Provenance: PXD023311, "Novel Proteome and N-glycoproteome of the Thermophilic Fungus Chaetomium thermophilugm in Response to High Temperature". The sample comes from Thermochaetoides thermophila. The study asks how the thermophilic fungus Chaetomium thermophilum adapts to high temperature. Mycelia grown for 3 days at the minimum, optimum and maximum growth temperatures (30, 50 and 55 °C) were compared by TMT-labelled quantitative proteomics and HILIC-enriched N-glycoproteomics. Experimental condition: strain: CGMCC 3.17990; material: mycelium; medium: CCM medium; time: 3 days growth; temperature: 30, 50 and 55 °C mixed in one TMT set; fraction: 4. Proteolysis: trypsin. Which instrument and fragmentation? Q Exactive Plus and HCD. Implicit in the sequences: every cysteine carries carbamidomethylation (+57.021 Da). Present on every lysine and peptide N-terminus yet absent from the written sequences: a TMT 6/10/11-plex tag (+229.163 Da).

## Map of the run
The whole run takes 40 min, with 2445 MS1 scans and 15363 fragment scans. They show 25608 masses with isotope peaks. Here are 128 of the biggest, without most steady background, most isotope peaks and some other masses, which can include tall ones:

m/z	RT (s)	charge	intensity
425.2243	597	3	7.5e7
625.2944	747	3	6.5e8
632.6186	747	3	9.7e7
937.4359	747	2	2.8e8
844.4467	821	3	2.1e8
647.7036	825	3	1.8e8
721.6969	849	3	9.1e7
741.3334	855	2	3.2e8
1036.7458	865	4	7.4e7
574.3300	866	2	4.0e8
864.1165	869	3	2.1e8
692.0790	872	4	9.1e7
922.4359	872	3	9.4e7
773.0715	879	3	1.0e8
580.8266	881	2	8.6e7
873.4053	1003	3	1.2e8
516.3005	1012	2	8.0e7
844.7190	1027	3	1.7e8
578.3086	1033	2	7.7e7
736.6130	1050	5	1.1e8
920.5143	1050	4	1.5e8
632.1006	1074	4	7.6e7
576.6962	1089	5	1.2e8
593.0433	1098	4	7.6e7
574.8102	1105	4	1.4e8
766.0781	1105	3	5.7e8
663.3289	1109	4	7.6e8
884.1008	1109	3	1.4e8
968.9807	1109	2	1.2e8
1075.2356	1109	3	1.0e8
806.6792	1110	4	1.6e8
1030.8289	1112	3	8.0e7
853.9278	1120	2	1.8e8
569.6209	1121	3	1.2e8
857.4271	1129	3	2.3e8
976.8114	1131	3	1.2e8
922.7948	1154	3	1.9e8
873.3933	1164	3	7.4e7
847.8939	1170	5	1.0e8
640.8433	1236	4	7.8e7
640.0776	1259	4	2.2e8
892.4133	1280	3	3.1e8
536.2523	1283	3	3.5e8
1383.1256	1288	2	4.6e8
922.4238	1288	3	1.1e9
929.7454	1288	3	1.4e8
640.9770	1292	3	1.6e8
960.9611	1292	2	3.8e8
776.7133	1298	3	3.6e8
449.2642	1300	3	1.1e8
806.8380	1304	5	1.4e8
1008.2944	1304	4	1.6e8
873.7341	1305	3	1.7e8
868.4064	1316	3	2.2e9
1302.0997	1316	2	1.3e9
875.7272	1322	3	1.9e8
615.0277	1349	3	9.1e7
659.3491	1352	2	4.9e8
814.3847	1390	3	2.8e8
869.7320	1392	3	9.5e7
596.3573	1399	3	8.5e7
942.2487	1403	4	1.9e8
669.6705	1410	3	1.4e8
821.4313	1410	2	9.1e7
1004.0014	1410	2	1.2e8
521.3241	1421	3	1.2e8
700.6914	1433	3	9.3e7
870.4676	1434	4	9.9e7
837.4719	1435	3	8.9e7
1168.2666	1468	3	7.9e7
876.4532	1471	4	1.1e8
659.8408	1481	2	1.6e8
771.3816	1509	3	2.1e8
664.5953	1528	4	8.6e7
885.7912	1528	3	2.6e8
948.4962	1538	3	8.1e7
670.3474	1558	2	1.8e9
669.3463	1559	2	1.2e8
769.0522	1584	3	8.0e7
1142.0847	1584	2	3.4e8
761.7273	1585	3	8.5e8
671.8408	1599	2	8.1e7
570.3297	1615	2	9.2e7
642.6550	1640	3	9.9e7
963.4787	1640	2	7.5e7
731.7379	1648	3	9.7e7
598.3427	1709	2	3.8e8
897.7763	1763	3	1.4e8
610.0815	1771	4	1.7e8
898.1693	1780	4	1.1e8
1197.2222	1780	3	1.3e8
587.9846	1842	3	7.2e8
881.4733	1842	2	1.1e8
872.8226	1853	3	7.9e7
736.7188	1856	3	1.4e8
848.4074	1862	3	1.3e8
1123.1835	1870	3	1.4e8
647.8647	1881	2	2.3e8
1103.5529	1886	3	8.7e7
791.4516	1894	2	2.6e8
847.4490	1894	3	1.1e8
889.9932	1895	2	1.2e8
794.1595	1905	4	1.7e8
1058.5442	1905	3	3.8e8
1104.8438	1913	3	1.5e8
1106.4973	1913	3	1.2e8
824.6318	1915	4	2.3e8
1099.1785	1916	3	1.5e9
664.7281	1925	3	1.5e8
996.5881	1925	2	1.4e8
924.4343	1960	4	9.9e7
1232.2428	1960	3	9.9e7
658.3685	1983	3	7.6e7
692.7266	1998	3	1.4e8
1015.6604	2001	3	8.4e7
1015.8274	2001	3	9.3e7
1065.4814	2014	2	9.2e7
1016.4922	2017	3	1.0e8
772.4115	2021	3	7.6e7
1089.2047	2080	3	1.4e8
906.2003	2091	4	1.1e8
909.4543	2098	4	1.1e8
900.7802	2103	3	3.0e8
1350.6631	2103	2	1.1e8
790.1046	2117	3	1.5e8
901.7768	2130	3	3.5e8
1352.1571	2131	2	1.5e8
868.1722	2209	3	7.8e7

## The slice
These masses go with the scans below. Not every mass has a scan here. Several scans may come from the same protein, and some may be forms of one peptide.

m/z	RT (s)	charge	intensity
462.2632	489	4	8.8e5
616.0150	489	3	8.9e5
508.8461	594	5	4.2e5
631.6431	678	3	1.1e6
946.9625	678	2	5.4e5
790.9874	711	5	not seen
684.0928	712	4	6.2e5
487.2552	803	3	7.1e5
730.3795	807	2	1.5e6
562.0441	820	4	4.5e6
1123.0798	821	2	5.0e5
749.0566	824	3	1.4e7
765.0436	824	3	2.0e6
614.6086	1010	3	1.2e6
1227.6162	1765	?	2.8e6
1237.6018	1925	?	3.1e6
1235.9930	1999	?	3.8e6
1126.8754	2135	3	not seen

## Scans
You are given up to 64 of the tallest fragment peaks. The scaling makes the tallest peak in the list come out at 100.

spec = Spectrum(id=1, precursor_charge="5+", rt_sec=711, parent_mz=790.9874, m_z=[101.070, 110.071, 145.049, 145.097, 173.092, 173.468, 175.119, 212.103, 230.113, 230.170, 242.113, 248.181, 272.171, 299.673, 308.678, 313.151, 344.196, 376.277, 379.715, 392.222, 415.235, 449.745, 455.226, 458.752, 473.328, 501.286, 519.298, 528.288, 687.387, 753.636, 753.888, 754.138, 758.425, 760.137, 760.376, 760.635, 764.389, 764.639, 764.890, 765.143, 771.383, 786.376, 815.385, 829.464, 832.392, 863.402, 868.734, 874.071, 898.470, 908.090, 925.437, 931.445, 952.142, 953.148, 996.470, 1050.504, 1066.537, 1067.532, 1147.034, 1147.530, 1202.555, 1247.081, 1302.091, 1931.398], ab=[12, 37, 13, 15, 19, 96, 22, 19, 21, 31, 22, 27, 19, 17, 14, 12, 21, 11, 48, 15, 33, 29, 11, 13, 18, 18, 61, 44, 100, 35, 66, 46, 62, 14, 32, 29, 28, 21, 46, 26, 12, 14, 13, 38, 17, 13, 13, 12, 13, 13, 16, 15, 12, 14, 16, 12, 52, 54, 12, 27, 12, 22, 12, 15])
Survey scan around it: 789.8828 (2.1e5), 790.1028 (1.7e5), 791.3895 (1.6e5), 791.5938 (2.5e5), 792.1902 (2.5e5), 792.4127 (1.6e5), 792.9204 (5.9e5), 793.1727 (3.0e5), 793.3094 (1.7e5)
Labelled peaks: 175.119 (y1 +R); 272.171 (y2 +P); 528.288 (y4 +QQ); 771.383 (y6 +QN(deam)); 1067.532 (y9 +PAQ); 863.402 (y14++); 1147.034 (y19++); 874.071 (y22+++ +QAQ); 931.445 (y24+++ +AT); 519.298 (b3 +TST); 687.387 (b5 +PA); 758.425 (b6 +A); 829.464 (b7 +A); 1050.504 (y9-NH3); 1202.555 (y20-NH3++); 1302.091 (y22-NH3++); 501.286 (b3-H2O); 898.470 (b8-H2O); 212.103 (int(AAS-H2O)); 230.113 (int(AAS)); 101.070 (immonium Q); 110.071 (immonium H); 230.170 (cleaved tag); 1147.530 (y19++ isotope)
Top hit: TSTPAAASATAATQAQSSQHQQHQQHPAQQN(deam)QQPR
Match probability: 0.80

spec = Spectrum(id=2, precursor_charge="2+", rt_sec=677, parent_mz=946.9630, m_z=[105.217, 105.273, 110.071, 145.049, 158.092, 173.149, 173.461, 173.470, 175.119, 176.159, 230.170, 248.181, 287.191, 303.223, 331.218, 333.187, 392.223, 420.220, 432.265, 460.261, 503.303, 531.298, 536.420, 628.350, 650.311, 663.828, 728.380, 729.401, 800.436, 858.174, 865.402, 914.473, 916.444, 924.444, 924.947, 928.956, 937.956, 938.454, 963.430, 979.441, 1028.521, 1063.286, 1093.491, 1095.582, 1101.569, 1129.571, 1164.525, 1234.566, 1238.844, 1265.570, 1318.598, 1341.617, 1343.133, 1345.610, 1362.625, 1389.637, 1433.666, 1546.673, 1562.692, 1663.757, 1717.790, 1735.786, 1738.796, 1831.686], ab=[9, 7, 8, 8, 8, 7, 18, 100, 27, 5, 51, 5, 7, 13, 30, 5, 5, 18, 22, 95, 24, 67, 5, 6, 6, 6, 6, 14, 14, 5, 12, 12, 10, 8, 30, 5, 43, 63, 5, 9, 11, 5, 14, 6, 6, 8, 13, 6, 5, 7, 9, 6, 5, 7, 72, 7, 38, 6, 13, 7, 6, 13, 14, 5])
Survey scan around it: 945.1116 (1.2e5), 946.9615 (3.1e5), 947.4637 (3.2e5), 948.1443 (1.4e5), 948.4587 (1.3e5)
Labelled peaks: 175.119 (y1 +R); 333.187 (y3 +SA); 420.220 (y4 +S); 650.311 (y6 +TE); 865.402 (y8 +TN); 979.441 (y9 +N); 1093.491 (y10 +N); 1164.525 (y11 +A); 1265.570 (y12 +T); 1362.625 (y13 +P); 1433.666 (y14 +A); 1562.692 (y15 +E); 331.218 (b1 +T); 460.261 (b2 +E); 531.298 (b3 +A); 628.350 (b4 +P); 729.401 (b5 +T); 800.436 (b6 +A); 914.473 (b7 +N); 1028.521 (b8 +N); 1129.571 (b9 +T); 158.092 (y1-NH3); 1345.610 (y13-NH3); 303.223 (a1); 432.265 (a2); 503.303 (a3); 1101.569 (a9); 937.956 (prec-H2O++); 938.454 (prec-NH3++); 230.170 (cleaved tag)
Top hit: TEAPTANNTNTESSAR
Match probability: 0.99

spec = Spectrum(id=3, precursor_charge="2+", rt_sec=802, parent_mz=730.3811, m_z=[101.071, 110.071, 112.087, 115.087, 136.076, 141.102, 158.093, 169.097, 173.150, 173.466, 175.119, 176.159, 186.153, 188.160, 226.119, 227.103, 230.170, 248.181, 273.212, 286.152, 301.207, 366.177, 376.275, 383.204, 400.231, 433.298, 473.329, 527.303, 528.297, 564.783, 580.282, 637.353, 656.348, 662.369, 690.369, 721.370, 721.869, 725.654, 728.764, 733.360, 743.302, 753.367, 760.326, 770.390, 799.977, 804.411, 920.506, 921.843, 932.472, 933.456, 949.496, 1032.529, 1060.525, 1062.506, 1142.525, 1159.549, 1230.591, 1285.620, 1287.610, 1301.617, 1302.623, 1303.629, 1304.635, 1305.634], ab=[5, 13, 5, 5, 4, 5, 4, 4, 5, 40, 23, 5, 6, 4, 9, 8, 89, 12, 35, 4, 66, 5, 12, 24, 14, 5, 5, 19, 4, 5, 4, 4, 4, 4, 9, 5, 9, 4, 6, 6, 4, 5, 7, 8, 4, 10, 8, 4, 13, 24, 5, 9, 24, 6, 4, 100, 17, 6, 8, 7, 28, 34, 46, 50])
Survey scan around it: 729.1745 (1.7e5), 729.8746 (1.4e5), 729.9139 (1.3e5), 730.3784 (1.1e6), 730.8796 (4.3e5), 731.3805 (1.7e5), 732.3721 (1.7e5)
Labelled peaks: 175.119 (y1 +R); 400.231 (y3 +PQ); 528.297 (y4 +Q); 656.348 (y5 +Q); 770.390 (y6 +N); 933.456 (y7 +Y); 1062.506 (y8 +E); 1159.549 (y9 +P); 580.282 (y9++); 301.207 (b1 +A); 527.303 (b3 +PE); 690.369 (b4 +Y); 804.411 (b5 +N); 932.472 (b6 +Q); 1060.525 (b7 +Q); 158.093 (y1-NH3); 286.152 (y2-NH3); 383.204 (y3-NH3); 753.367 (y6-NH3); 1142.525 (y9-NH3); 273.212 (a1); 662.369 (a4); 1032.529 (a7); 721.370 (prec-H2O++); 721.869 (prec-NH3++); 226.119 (int(QP)); 227.103 (int(PE)); 760.326 (int(PEYNQQ)); 101.071 (immonium Q); 112.087 (immonium R-NH3); 136.076 (immonium Y); 230.170 (cleaved tag)
Top hit: APEYNQQPQR
Match probability: 0.99

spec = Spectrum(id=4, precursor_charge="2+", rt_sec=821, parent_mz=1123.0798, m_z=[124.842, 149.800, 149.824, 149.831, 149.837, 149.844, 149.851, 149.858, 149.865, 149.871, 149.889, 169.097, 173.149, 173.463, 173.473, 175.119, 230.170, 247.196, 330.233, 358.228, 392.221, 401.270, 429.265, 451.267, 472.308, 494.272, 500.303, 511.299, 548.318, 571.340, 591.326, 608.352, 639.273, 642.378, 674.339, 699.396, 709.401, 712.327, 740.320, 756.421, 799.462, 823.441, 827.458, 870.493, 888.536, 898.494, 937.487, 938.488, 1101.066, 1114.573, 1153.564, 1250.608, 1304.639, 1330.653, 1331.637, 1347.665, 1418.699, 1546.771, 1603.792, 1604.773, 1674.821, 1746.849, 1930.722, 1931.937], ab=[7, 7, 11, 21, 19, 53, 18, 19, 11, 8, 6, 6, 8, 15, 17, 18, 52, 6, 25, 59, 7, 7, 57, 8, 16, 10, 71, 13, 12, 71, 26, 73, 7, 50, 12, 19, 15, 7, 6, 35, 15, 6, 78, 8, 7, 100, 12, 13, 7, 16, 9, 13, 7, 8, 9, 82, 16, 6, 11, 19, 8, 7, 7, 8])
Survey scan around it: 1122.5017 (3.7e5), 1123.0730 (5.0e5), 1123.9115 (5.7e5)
Labelled peaks: 175.119 (y1 +R); 511.299 (y5); 608.352 (y6 +P); 709.401 (y7 +T); 823.441 (y8 +N); 937.487 (y9 +N); 1153.564 (y11 +SE); 1250.608 (y12 +P); 1347.665 (y13 +P); 674.339 (y13++); 1418.699 (y14 +A); 1546.771 (y16 +GA); 1603.792 (y17 +G); 1674.821 (y18 +A); 358.228 (b1 +Q); 429.265 (b2 +A); 500.303 (b3 +A); 571.340 (b4 +A); 642.378 (b5 +A); 699.396 (b6 +G); 756.421 (b7 +G); 827.458 (b8 +A); 898.494 (b9 +A); 494.272 (y5-NH3); 591.326 (y6-NH3); 330.233 (a1); 401.270 (a2); 472.308 (a3); 799.462 (a8); 1114.573 (prec-NH3++); 169.097 (int(AP)); 639.273 (int(PPSENN)); 230.170 (cleaved tag); 938.488 (y9 isotope)
Top hit: QAAAAGGAAPPSENNTPPPAAR
Match probability: 0.99

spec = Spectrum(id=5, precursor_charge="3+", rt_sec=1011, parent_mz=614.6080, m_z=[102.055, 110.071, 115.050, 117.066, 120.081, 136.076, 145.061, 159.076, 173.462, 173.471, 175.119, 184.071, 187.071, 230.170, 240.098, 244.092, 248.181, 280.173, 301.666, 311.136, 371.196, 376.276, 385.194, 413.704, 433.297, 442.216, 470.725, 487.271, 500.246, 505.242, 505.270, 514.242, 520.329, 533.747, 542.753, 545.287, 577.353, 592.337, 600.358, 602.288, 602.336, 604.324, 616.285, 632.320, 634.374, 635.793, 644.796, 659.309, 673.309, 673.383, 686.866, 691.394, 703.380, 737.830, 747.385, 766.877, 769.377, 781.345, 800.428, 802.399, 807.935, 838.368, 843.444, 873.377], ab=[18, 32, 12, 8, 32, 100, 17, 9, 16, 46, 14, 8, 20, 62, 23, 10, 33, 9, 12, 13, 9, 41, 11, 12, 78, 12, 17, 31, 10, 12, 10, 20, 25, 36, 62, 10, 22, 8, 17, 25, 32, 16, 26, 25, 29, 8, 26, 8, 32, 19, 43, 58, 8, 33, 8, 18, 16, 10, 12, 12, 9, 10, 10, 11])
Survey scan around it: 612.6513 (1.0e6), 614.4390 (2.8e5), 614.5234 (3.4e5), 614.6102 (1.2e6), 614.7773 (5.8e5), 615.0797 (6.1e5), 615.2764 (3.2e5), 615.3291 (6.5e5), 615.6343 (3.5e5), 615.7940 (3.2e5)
Labelled peaks: no ion series assigned
Top hit: none found

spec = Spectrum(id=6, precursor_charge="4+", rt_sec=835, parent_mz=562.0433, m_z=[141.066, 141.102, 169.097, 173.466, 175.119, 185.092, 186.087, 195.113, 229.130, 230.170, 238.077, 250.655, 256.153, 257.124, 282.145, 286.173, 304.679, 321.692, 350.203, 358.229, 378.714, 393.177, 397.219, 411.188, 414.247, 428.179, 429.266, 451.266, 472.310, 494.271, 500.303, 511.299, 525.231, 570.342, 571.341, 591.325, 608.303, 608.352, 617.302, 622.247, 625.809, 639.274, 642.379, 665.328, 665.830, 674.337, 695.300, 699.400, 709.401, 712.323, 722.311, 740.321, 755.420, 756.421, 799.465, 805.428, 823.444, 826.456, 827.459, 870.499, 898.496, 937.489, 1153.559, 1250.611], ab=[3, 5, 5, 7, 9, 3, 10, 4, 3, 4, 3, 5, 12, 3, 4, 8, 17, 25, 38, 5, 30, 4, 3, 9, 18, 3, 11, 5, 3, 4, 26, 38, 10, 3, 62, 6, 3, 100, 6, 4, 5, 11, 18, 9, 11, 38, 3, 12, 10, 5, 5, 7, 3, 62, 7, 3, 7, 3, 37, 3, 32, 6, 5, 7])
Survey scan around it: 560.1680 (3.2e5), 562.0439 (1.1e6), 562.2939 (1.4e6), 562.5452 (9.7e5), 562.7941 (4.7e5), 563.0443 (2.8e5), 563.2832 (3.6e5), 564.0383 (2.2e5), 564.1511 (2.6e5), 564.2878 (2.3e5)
Same neutral mass as scan 4, at another charge and at about the same time. Recurring here: that scan's y5, y6, y7, y8, y9, y11, y12 and y13++.
Labelled peaks: 175.119 (y1 +R); 414.247 (y4 +PAA); 511.299 (y5 +P); 256.153 (y5++); 608.352 (y6 +P); 304.679 (y6++); 709.401 (y7 +T); 823.444 (y8 +N); 937.489 (y9 +N); 1153.559 (y11 +SE); 1250.611 (y12 +P); 625.809 (y12++); 674.337 (y13++ +P); 358.229 (b1 +Q); 429.266 (b2 +A); 500.303 (b3 +A); 571.341 (b4 +A); 642.379 (b5 +A); 699.400 (b6 +G); 756.421 (b7 +G); 827.459 (b8 +A); 898.496 (b9 +A); 229.130 (y2-NH3); 397.219 (y4-NH3); 494.271 (y5-NH3); 591.325 (y6-NH3); 805.428 (y8-H2O); 617.302 (y12-NH3++); 665.328 (y13-H2O++); 665.830 (y13-NH3++); 472.310 (a3); 799.465 (a8); 870.499 (a9); 141.102 (int(AP-CO)); 169.097 (int(AP)); 185.092 (int(PS)); 186.087 (int(AGG)); 195.113 (int(PP)); 257.124 (int(AAGG)); 282.145 (int(PPS)); 411.188 (int(PPSE)); 428.179 (int(PSEN)); 525.231 (int(PPSEN)); 639.274 (int(PPSENN)); 230.170 (cleaved tag)
Top hit: QAAAAGGAAPPSENNTPPPAAR
Match probability: 0.99

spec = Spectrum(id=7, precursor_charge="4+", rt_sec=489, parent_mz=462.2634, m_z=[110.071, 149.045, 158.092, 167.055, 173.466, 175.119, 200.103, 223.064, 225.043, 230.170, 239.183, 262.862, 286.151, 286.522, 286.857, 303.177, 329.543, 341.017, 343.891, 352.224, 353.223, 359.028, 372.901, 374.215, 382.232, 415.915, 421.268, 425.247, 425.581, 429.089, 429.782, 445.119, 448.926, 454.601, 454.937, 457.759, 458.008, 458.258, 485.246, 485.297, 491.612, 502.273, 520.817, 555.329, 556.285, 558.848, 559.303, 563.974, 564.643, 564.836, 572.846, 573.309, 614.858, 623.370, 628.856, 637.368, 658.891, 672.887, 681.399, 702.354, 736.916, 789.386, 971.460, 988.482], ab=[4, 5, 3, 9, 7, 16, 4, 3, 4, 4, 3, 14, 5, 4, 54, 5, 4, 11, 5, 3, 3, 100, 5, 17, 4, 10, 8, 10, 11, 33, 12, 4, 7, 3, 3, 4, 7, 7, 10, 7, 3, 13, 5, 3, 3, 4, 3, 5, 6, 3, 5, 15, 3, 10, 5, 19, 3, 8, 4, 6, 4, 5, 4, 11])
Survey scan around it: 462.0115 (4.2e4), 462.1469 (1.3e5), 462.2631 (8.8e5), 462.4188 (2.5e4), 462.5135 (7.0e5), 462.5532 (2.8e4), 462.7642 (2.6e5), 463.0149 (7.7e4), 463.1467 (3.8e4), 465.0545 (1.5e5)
Labelled peaks: 175.119 (y1 +R); 303.177 (y2 +Q); 374.215 (y3 +A); 502.273 (y4 +Q); 573.309 (y5 +A); 702.354 (y6 +E); 789.386 (y7 +S); 988.482 (y9 +QA); 429.782 (b3++ +RKD); 286.857 (b3+++); 329.543 (b4+++ +Q); 353.223 (b5+++ +A); 572.846 (b6++ +S); 382.232 (b6+++); 637.368 (b7++ +E); 425.247 (b7+++); 672.887 (b8++ +A); 448.926 (b8+++); 736.916 (b9++ +Q); 491.612 (b9+++); 158.092 (y1-NH3); 286.151 (y2-NH3); 485.246 (y4-NH3); 556.285 (y5-NH3); 971.460 (y9-NH3); 421.268 (b3-NH3++); 485.297 (b4-NH3++); 520.817 (b5-NH3++); 628.856 (b7-NH3++); 457.759 (prec-H2O++++); 458.008 (prec-NH3++++); 200.103 (int(QA)); 230.170 (cleaved tag); 425.581 (b7+++ isotope); 458.258 (prec-NH3++++ isotope)
Top hit: RKDQASEAQAQR
Match probability: 0.99

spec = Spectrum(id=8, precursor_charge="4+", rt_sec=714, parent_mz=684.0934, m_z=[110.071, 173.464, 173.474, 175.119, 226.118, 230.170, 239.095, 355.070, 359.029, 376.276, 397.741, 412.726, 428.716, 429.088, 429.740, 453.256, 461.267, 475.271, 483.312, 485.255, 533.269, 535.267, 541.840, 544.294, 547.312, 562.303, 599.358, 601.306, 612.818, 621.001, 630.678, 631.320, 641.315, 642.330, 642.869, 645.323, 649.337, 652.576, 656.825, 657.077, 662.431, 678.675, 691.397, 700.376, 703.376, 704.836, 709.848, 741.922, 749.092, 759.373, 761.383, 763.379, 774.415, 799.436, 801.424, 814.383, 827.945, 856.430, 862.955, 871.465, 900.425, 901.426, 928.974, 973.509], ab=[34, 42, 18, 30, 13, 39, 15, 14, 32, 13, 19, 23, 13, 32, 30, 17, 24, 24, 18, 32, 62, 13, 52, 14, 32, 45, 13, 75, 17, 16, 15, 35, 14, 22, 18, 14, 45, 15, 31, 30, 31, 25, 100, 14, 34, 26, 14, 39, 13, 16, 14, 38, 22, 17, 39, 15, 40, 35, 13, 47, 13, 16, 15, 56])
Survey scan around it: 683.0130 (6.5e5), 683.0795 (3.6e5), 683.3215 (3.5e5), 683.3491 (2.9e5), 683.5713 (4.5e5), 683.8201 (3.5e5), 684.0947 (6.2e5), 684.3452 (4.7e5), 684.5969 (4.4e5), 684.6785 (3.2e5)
Labelled peaks: 541.840 (y5++); 599.358 (y6++ +D); 642.869 (y7++ +S); 691.397 (y8++ +P); 461.267 (y8+++); 741.922 (y9++ +T); 799.436 (y10++ +D); 827.945 (y11++ +G); 871.465 (y12++ +S); 928.974 (y13++ +D); 475.271 (b3 +ASS); 562.303 (b4 +S); 649.337 (b5 +S); 763.379 (b6 +N); 862.955 (y12-NH3++); 544.294 (b4-H2O); 631.320 (b5-H2O); 110.071 (immonium H); 230.170 (cleaved tag)
Top hit: ASSSSNNDSGDTPSDHKKPD
Match probability: 0.99

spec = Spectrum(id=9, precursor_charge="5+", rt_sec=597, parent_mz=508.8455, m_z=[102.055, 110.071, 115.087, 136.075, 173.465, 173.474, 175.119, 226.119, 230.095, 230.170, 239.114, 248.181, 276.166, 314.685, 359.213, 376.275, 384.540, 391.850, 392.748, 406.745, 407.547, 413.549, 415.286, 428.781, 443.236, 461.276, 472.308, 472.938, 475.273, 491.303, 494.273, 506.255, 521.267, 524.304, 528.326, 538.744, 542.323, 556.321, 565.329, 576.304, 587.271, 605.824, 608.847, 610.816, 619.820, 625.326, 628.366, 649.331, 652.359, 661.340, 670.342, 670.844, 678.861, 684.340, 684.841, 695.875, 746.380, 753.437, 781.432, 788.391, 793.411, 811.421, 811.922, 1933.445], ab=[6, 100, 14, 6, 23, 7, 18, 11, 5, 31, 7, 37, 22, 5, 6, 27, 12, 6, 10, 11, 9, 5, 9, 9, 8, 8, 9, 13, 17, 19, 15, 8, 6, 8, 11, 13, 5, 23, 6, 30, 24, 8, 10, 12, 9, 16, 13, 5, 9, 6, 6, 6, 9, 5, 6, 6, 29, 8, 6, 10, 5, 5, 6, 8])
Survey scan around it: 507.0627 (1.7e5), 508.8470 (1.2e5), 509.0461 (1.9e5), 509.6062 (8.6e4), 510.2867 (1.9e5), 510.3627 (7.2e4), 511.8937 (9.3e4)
Labelled peaks: 376.275 (y1 +K); 491.303 (y2 +D); 628.366 (y3 +H); 314.685 (y3++); 788.391 (y4 +C); 538.744 (y6++ +CQ); 587.271 (y7++ +P); 391.850 (y7+++); 359.213 (b1 +E); 406.745 (b5++); 475.273 (b6++ +H); 576.304 (b8++ +SD); 384.540 (b8+++); 619.820 (b9++ +S); 413.549 (b9+++); 684.340 (b10++ +E); 610.816 (b9-H2O++); 102.055 (immonium E); 110.071 (immonium H); 230.170 (cleaved tag); 684.841 (b10++ isotope)
Top hit: ESRPIHSDSEPCQCHDK
Match probability: 0.99

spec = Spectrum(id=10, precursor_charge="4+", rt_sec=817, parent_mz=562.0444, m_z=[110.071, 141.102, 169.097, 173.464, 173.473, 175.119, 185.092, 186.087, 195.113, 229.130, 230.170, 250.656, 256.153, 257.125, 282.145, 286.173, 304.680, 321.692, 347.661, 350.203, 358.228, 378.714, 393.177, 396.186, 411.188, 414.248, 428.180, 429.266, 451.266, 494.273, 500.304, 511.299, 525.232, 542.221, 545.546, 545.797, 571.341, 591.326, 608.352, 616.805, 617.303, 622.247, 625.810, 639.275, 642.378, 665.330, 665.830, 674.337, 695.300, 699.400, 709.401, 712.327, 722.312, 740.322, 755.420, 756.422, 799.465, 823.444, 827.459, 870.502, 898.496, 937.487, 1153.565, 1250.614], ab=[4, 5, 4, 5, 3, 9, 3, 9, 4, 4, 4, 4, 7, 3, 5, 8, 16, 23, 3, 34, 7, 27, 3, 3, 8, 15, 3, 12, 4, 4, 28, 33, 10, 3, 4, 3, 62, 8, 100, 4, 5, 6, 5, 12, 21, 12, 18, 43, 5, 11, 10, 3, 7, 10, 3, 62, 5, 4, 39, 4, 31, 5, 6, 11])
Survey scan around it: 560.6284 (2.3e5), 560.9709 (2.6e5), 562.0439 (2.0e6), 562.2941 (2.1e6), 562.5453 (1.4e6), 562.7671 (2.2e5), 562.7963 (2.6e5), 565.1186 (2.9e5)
Same neutral mass as scan 4, in a different charge state and at about the same time. Shared peaks include that scan's y5, y6, y7, y8, y9, y11, y12 and y13++.
Labelled peaks: 175.119 (y1 +R); 414.248 (y4 +PAA); 511.299 (y5 +P); 256.153 (y5++); 608.352 (y6 +P); 304.680 (y6++); 709.401 (y7 +T); 823.444 (y8 +N); 937.487 (y9 +N); 1153.565 (y11 +SE); 1250.614 (y12 +P); 625.810 (y12++); 674.337 (y13++ +P); 358.228 (b1 +Q); 429.266 (b2 +A); 500.304 (b3 +A); 571.341 (b4 +A); 642.378 (b5 +A); 699.400 (b6 +G); 756.422 (b7 +G); 827.459 (b8 +A); 898.496 (b9 +A); 229.130 (y2-NH3); 494.273 (y5-NH3); 591.326 (y6-NH3); 616.805 (y12-H2O++); 617.303 (y12-NH3++); 665.330 (y13-H2O++); 665.830 (y13-NH3++); 799.465 (a8); 870.502 (a9); 141.102 (int(AP-CO)); 169.097 (int(AP)); 185.092 (int(PS)); 186.087 (int(AGG)); 195.113 (int(PP)); 257.125 (int(AAGG)); 282.145 (int(PPS)); 411.188 (int(PPSE)); 428.180 (int(PSEN)); 525.232 (int(PPSEN)); 542.221 (int(PSENN)); 639.275 (int(PPSENN)); 230.170 (cleaved tag)
Top hit: QAAAAGGAAPPSENNTPPPAAR
Match probability: 0.99

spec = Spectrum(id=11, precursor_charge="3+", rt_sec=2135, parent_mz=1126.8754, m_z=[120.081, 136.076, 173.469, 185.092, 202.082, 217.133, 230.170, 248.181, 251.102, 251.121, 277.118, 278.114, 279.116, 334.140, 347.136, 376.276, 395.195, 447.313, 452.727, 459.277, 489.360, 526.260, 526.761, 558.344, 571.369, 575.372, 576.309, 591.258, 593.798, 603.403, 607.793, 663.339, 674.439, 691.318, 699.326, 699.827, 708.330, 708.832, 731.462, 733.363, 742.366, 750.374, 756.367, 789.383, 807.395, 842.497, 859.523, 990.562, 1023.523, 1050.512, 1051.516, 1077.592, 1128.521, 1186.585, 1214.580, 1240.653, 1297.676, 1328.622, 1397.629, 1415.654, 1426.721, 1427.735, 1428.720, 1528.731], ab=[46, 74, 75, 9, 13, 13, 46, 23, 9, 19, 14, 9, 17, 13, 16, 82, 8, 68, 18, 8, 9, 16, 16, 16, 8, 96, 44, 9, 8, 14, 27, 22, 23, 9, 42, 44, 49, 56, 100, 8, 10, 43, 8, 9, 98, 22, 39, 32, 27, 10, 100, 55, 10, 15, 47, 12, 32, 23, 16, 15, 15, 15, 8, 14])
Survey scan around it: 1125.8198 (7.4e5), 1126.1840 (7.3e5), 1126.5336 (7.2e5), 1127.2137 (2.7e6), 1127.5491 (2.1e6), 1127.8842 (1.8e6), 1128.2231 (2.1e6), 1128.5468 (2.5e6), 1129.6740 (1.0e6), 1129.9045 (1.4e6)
Labelled peaks: 376.276 (y1 +K); 447.313 (y2 +A); 575.372 (y3 +Q); 674.439 (y4 +V); 731.462 (y5 +G); 859.523 (y6 +Q); 990.562 (y7 +M); 1077.592 (y8 +S); 1240.653 (y9 +Y); 1297.676 (y10 +G); 1426.721 (y11 +E); 459.277 (b3 +AGT); 558.344 (y3-NH3); 842.497 (y6-NH3); 334.140 (int(FEG)); 347.136 (int(SMQ)); 120.081 (immonium F); 136.076 (immonium Y); 230.170 (cleaved tag); 1427.735 (y11 isotope)
Top hit: AGTN(deam)SSGPFYN(deam)SLFMFEGYSMQGVQAK
Match probability: 0.40
Also possible: AGTNSSGPFYN(deam)SLFMFEGYSMQGVQAK picked at isotope +1 0.25; AGTN(deam)SSGPFYNSLFMFEGYSMQGVQAK picked at isotope +1 0.15

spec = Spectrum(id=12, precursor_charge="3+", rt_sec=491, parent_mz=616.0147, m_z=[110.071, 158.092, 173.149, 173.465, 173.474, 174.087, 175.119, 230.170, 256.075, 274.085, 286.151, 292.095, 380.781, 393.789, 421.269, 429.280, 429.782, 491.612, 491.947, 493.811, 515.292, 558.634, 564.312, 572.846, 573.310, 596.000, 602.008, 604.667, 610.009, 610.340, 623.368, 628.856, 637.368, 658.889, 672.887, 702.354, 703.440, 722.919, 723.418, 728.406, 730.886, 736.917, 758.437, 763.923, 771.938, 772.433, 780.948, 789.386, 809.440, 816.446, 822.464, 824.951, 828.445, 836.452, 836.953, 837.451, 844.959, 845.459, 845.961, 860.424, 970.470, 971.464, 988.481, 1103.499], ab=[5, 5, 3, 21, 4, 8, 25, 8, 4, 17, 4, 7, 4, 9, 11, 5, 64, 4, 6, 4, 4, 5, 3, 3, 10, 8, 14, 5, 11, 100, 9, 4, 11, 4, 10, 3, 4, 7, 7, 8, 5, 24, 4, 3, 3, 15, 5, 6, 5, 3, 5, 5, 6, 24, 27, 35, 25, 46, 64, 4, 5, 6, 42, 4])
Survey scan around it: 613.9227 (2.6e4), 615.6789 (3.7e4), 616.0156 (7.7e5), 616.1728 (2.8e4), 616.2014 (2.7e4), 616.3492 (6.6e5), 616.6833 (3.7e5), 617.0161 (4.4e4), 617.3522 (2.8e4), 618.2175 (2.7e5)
Same neutral mass as scan 7, in a different charge state and at about the same time. The peaks in common include scan 7's b7++, b8++, b9++, y1, y5, y6, y7 and y9.
Labelled peaks: 175.119 (y1 +R); 573.310 (y5); 702.354 (y6 +E); 789.386 (y7 +S); 860.424 (y8 +A); 988.481 (y9 +Q); 1103.499 (y10 +D); 730.886 (y11++ +K); 429.782 (b3++ +RKD); 493.811 (b4++ +Q); 572.846 (b6++ +AS); 637.368 (b7++ +E); 672.887 (b8++ +A); 736.917 (b9++ +Q); 772.433 (b10++ +A); 158.092 (y1-NH3); 286.151 (y2-NH3); 970.470 (y9-H2O); 421.269 (b3-NH3++); 628.856 (b7-NH3++); 728.406 (b9-NH3++); 763.923 (b10-NH3++); 610.009 (prec-H2O+++); 610.340 (prec-NH3+++); 230.170 (cleaved tag)
Top hit: RKDQASEAQAQR
Match probability: 0.99

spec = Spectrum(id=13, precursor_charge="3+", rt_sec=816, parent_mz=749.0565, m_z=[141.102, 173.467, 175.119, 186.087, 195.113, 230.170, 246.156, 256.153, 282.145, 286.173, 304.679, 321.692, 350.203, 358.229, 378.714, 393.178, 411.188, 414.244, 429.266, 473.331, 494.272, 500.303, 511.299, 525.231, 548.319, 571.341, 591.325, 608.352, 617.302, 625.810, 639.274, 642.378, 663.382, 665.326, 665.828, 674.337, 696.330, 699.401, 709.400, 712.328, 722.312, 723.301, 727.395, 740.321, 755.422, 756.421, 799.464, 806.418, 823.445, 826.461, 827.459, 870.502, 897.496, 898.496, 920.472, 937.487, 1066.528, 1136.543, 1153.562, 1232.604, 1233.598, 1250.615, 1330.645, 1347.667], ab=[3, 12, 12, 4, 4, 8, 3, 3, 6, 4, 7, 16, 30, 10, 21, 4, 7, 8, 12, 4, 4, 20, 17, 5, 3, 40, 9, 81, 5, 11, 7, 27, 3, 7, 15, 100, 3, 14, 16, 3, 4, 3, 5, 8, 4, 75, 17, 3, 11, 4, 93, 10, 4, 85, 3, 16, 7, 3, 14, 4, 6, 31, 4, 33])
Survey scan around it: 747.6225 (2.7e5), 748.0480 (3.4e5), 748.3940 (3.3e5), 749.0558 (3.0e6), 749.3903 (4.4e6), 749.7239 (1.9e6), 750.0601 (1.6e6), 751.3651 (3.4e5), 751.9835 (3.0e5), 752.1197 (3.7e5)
The same neutral mass as scan 10, in a different charge state and at about the same time. Shared peaks include scan 10's y6++, y7, y8, y9, y11, y12, y12++ and y13++.
Labelled peaks: 175.119 (y1 +R); 246.156 (y2 +A); 414.244 (y4 +PA); 511.299 (y5 +P); 256.153 (y5++); 608.352 (y6 +P); 304.679 (y6++); 709.400 (y7 +T); 823.445 (y8 +N); 937.487 (y9 +N); 1066.528 (y10 +E); 1153.562 (y11 +S); 1250.615 (y12 +P); 625.810 (y12++); 1347.667 (y13 +P); 674.337 (y13++); 358.229 (b1 +Q); 429.266 (b2 +A); 500.303 (b3 +A); 571.341 (b4 +A); 642.378 (b5 +A); 699.401 (b6 +G); 756.421 (b7 +G); 827.459 (b8 +A); 898.496 (b9 +A); 494.272 (y5-NH3); 591.325 (y6-NH3); 806.418 (y8-NH3); 1136.543 (y11-NH3); 1232.604 (y12-H2O); 1233.598 (y12-NH3); 617.302 (y12-NH3++); 1330.645 (y13-NH3); 665.326 (y13-H2O++); 665.828 (y13-NH3++); 799.464 (a8); 870.502 (a9); 186.087 (int(AGG)); 195.113 (int(PP)); 282.145 (int(PPS)); 411.188 (int(PPSE)); 525.231 (int(PPSEN)); 639.274 (int(PPSENN)); 230.170 (cleaved tag)
Top hit: QAAAAGGAAPPSENNTPPPAAR
Match probability: 0.99

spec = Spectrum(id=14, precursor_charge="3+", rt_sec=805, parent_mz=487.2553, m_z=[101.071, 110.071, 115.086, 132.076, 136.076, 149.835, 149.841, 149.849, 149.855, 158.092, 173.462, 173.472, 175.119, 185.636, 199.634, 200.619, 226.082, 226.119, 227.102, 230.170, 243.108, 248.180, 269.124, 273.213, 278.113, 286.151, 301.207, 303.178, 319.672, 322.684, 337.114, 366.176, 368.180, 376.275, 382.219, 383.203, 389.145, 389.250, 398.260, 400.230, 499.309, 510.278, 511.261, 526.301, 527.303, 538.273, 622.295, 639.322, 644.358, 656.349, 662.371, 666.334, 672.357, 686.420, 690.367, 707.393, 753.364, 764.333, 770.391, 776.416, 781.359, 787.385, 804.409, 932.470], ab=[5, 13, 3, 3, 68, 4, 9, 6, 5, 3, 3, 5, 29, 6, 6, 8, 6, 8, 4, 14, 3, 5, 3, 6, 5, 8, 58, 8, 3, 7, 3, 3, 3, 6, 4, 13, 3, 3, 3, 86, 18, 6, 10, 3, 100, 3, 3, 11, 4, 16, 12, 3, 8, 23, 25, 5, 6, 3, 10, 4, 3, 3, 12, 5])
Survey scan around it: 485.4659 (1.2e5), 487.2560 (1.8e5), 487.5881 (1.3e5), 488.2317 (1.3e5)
Same neutral mass as scan 3, in a different charge state and at about the same time. Shared peaks include that scan's b3, b4, b5, b6, y1, y3, y5 and y6.
Labelled peaks: 175.119 (y1 +R); 303.178 (y2 +Q); 400.230 (y3 +P); 200.619 (y3++); 656.349 (y5 +QQ); 770.391 (y6 +N); 301.207 (b1 +A); 398.260 (b2 +P); 527.303 (b3 +E); 690.367 (b4 +Y); 804.409 (b5 +N); 932.470 (b6 +Q); 158.092 (y1-NH3); 286.151 (y2-NH3); 382.219 (y3-H2O); 383.203 (y3-NH3); 510.278 (y4-H2O); 511.261 (y4-NH3); 639.322 (y5-NH3); 753.364 (y6-NH3); 672.357 (b4-H2O); 787.385 (b5-NH3); 273.213 (a1); 499.309 (a3); 662.371 (a4); 776.416 (a5); 226.119 (int(QP)); 227.102 (int(PE)); 243.108 (int(NQ)); 278.113 (int(YN)); 101.071 (immonium Q); 136.076 (immonium Y); 230.170 (cleaved tag)
Top hit: APEYNQQPQR
Match probability: 0.99

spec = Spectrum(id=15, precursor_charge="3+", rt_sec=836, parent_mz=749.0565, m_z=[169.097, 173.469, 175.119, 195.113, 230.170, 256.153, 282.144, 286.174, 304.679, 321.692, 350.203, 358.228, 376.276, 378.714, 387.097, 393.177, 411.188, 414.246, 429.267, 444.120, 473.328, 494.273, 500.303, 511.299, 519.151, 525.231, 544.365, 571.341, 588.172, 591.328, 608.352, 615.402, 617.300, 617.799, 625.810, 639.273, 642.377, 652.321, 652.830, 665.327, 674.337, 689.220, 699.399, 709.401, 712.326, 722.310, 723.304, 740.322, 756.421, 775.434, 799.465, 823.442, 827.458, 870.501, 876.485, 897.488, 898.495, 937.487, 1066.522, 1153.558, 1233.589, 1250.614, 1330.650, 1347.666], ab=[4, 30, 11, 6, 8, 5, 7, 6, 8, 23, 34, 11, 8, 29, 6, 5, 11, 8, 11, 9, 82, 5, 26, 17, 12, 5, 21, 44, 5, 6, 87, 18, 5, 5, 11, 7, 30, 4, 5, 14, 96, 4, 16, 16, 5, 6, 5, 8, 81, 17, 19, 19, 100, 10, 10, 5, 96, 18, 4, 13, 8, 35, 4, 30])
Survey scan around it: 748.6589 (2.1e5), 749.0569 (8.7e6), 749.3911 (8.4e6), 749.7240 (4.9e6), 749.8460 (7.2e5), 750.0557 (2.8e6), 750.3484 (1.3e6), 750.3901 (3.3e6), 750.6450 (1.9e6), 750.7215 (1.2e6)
Same precursor as scan 13 and at about the same time. The peaks in common include scan 13's y8, y9, y10, y11, y12, y12++, y13 and y13++.
Labelled peaks: 175.119 (y1 +R); 414.246 (y4 +PAA); 511.299 (y5 +P); 256.153 (y5++); 608.352 (y6 +P); 304.679 (y6++); 709.401 (y7 +T); 823.442 (y8 +N); 937.487 (y9 +N); 1066.522 (y10 +E); 1153.558 (y11 +S); 1250.614 (y12 +P); 625.810 (y12++); 1347.666 (y13 +P); 674.337 (y13++); 358.228 (b1 +Q); 429.267 (b2 +A); 500.303 (b3 +A); 571.341 (b4 +A); 642.377 (b5 +A); 699.399 (b6 +G); 756.421 (b7 +G); 827.458 (b8 +A); 898.495 (b9 +A); 494.273 (y5-NH3); 591.328 (y6-NH3); 1233.589 (y12-NH3); 617.300 (y12-NH3++); 1330.650 (y13-NH3); 665.327 (y13-H2O++); 799.465 (a8); 870.501 (a9); 169.097 (int(AP)); 195.113 (int(PP)); 282.144 (int(PPS)); 411.188 (int(PPSE)); 525.231 (int(PPSEN)); 639.273 (int(PPSENN)); 230.170 (cleaved tag); 617.799 (y12-NH3++ isotope)
Top hit: QAAAAGGAAPPSENNTPPPAAR
Match probability: 0.99

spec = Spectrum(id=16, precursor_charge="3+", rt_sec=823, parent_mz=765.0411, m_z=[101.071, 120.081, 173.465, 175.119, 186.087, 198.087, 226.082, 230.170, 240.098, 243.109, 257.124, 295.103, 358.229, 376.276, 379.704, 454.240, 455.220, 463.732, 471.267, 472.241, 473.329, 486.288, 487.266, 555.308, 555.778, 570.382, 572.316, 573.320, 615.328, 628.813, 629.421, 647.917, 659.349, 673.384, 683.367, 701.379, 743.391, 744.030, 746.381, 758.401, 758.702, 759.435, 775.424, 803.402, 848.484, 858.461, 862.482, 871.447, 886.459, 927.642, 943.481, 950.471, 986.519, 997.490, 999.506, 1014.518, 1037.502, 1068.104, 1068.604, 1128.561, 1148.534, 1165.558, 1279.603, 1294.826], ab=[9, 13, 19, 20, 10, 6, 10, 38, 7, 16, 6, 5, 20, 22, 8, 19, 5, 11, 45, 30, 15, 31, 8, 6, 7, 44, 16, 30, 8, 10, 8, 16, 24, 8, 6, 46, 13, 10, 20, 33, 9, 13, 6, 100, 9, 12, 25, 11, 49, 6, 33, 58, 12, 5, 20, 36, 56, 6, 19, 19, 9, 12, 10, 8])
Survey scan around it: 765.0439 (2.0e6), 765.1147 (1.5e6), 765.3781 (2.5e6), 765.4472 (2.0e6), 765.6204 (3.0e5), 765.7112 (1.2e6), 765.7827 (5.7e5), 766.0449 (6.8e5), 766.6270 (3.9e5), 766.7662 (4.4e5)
Labelled peaks: 175.119 (y1 +R); 471.267 (y4 +PAQ); 572.316 (y5 +T); 659.349 (y6 +S); 746.381 (y7 +S); 803.402 (y8 +G); 950.471 (y9 +F); 1037.502 (y10 +S); 1165.558 (y11 +Q); 1279.603 (y12 +N); 358.229 (b1 +Q); 486.288 (b2 +Q); 573.320 (b3 +S); 701.379 (b4 +Q); 758.401 (b5 +G); 886.459 (b6 +Q); 943.481 (b7 +G); 1014.518 (b8 +A); 1128.561 (b9 +N); 454.240 (y4-NH3); 1148.534 (y11-NH3); 555.308 (b3-H2O); 683.367 (b4-H2O); 997.490 (b8-NH3); 673.384 (a4); 858.461 (a6); 986.519 (a8); 186.087 (int(QG)); 243.109 (int(NQ)); 257.124 (int(QGA)); 101.071 (immonium Q); 120.081 (immonium F); 230.170 (cleaved tag)
Top hit: QQSQGQGANQSFGSSTPAQR
Match probability: 0.99

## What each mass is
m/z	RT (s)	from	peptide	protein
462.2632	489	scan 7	RKDQASEAQAQR	TIF32
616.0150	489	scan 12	RKDQASEAQAQR	TIF32
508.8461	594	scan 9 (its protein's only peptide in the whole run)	ESRPIHSDSEPCQCHDK	FAD-binding FR-type domain-containing protein (G0SGU8) (rests on one peptide)
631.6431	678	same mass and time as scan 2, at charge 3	TEAPTANNTNTESSAR	Uncharacterized protein (G0S697)
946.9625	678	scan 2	TEAPTANNTNTESSAR	Uncharacterized protein (G0S697)
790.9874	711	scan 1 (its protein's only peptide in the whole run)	TSTPAAASATAATQAQSSQHQQHQQHPAQQN(deam)QQPR (uncertain)	Putative GTPase-activating protein (G0SFI1), if the peptide is right (rests on one peptide)
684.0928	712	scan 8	ASSSSNNDSGDTPSDHKKPD	Ribosome recycling factor domain-containing protein (G0SCI5)
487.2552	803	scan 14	APEYNQQPQR	Ribosome recycling factor domain-containing protein (G0SCI5)
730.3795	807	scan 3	APEYNQQPQR	Ribosome recycling factor domain-containing protein (G0SCI5)
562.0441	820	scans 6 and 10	QAAAAGGAAPPSENNTPPPAAR	TIF32
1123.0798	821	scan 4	QAAAAGGAAPPSENNTPPPAAR	TIF32
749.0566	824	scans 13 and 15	QAAAAGGAAPPSENNTPPPAAR	TIF32
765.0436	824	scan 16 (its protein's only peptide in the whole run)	QQSQGQGANQSFGSSTPAQR	Putative sequence-specific DNA binding protein (G0RZJ5) (rests on one peptide)
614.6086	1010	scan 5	unassigned	-
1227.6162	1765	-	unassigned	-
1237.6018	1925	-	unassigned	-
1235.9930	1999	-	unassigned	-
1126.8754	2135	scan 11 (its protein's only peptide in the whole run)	AGTN(deam)SSGPFYN(deam)SLFMFEGYSMQGVQAK (only a guess)	Putative FAD binding protein (G0S9Q6), if the peptide is right (rests on one peptide)

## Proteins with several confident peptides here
- Scans 3, 8 and 14: 2 peptides of Ribosome recycling factor domain-containing protein (CTHT_0057350, G0SCI5, Chaetomium thermophilum). These scans cover residues 79-98 and 188-197 of its 292 residues.
- Scans 4, 6, 7, 10, 12, 13 and 15: 2 peptides of Eukaryotic translation initiation factor 3 subunit A (TIF32, G0SHB1, Chaetomium thermophilum). These scans cover residues 610-621 and 943-964 of its 1086 residues.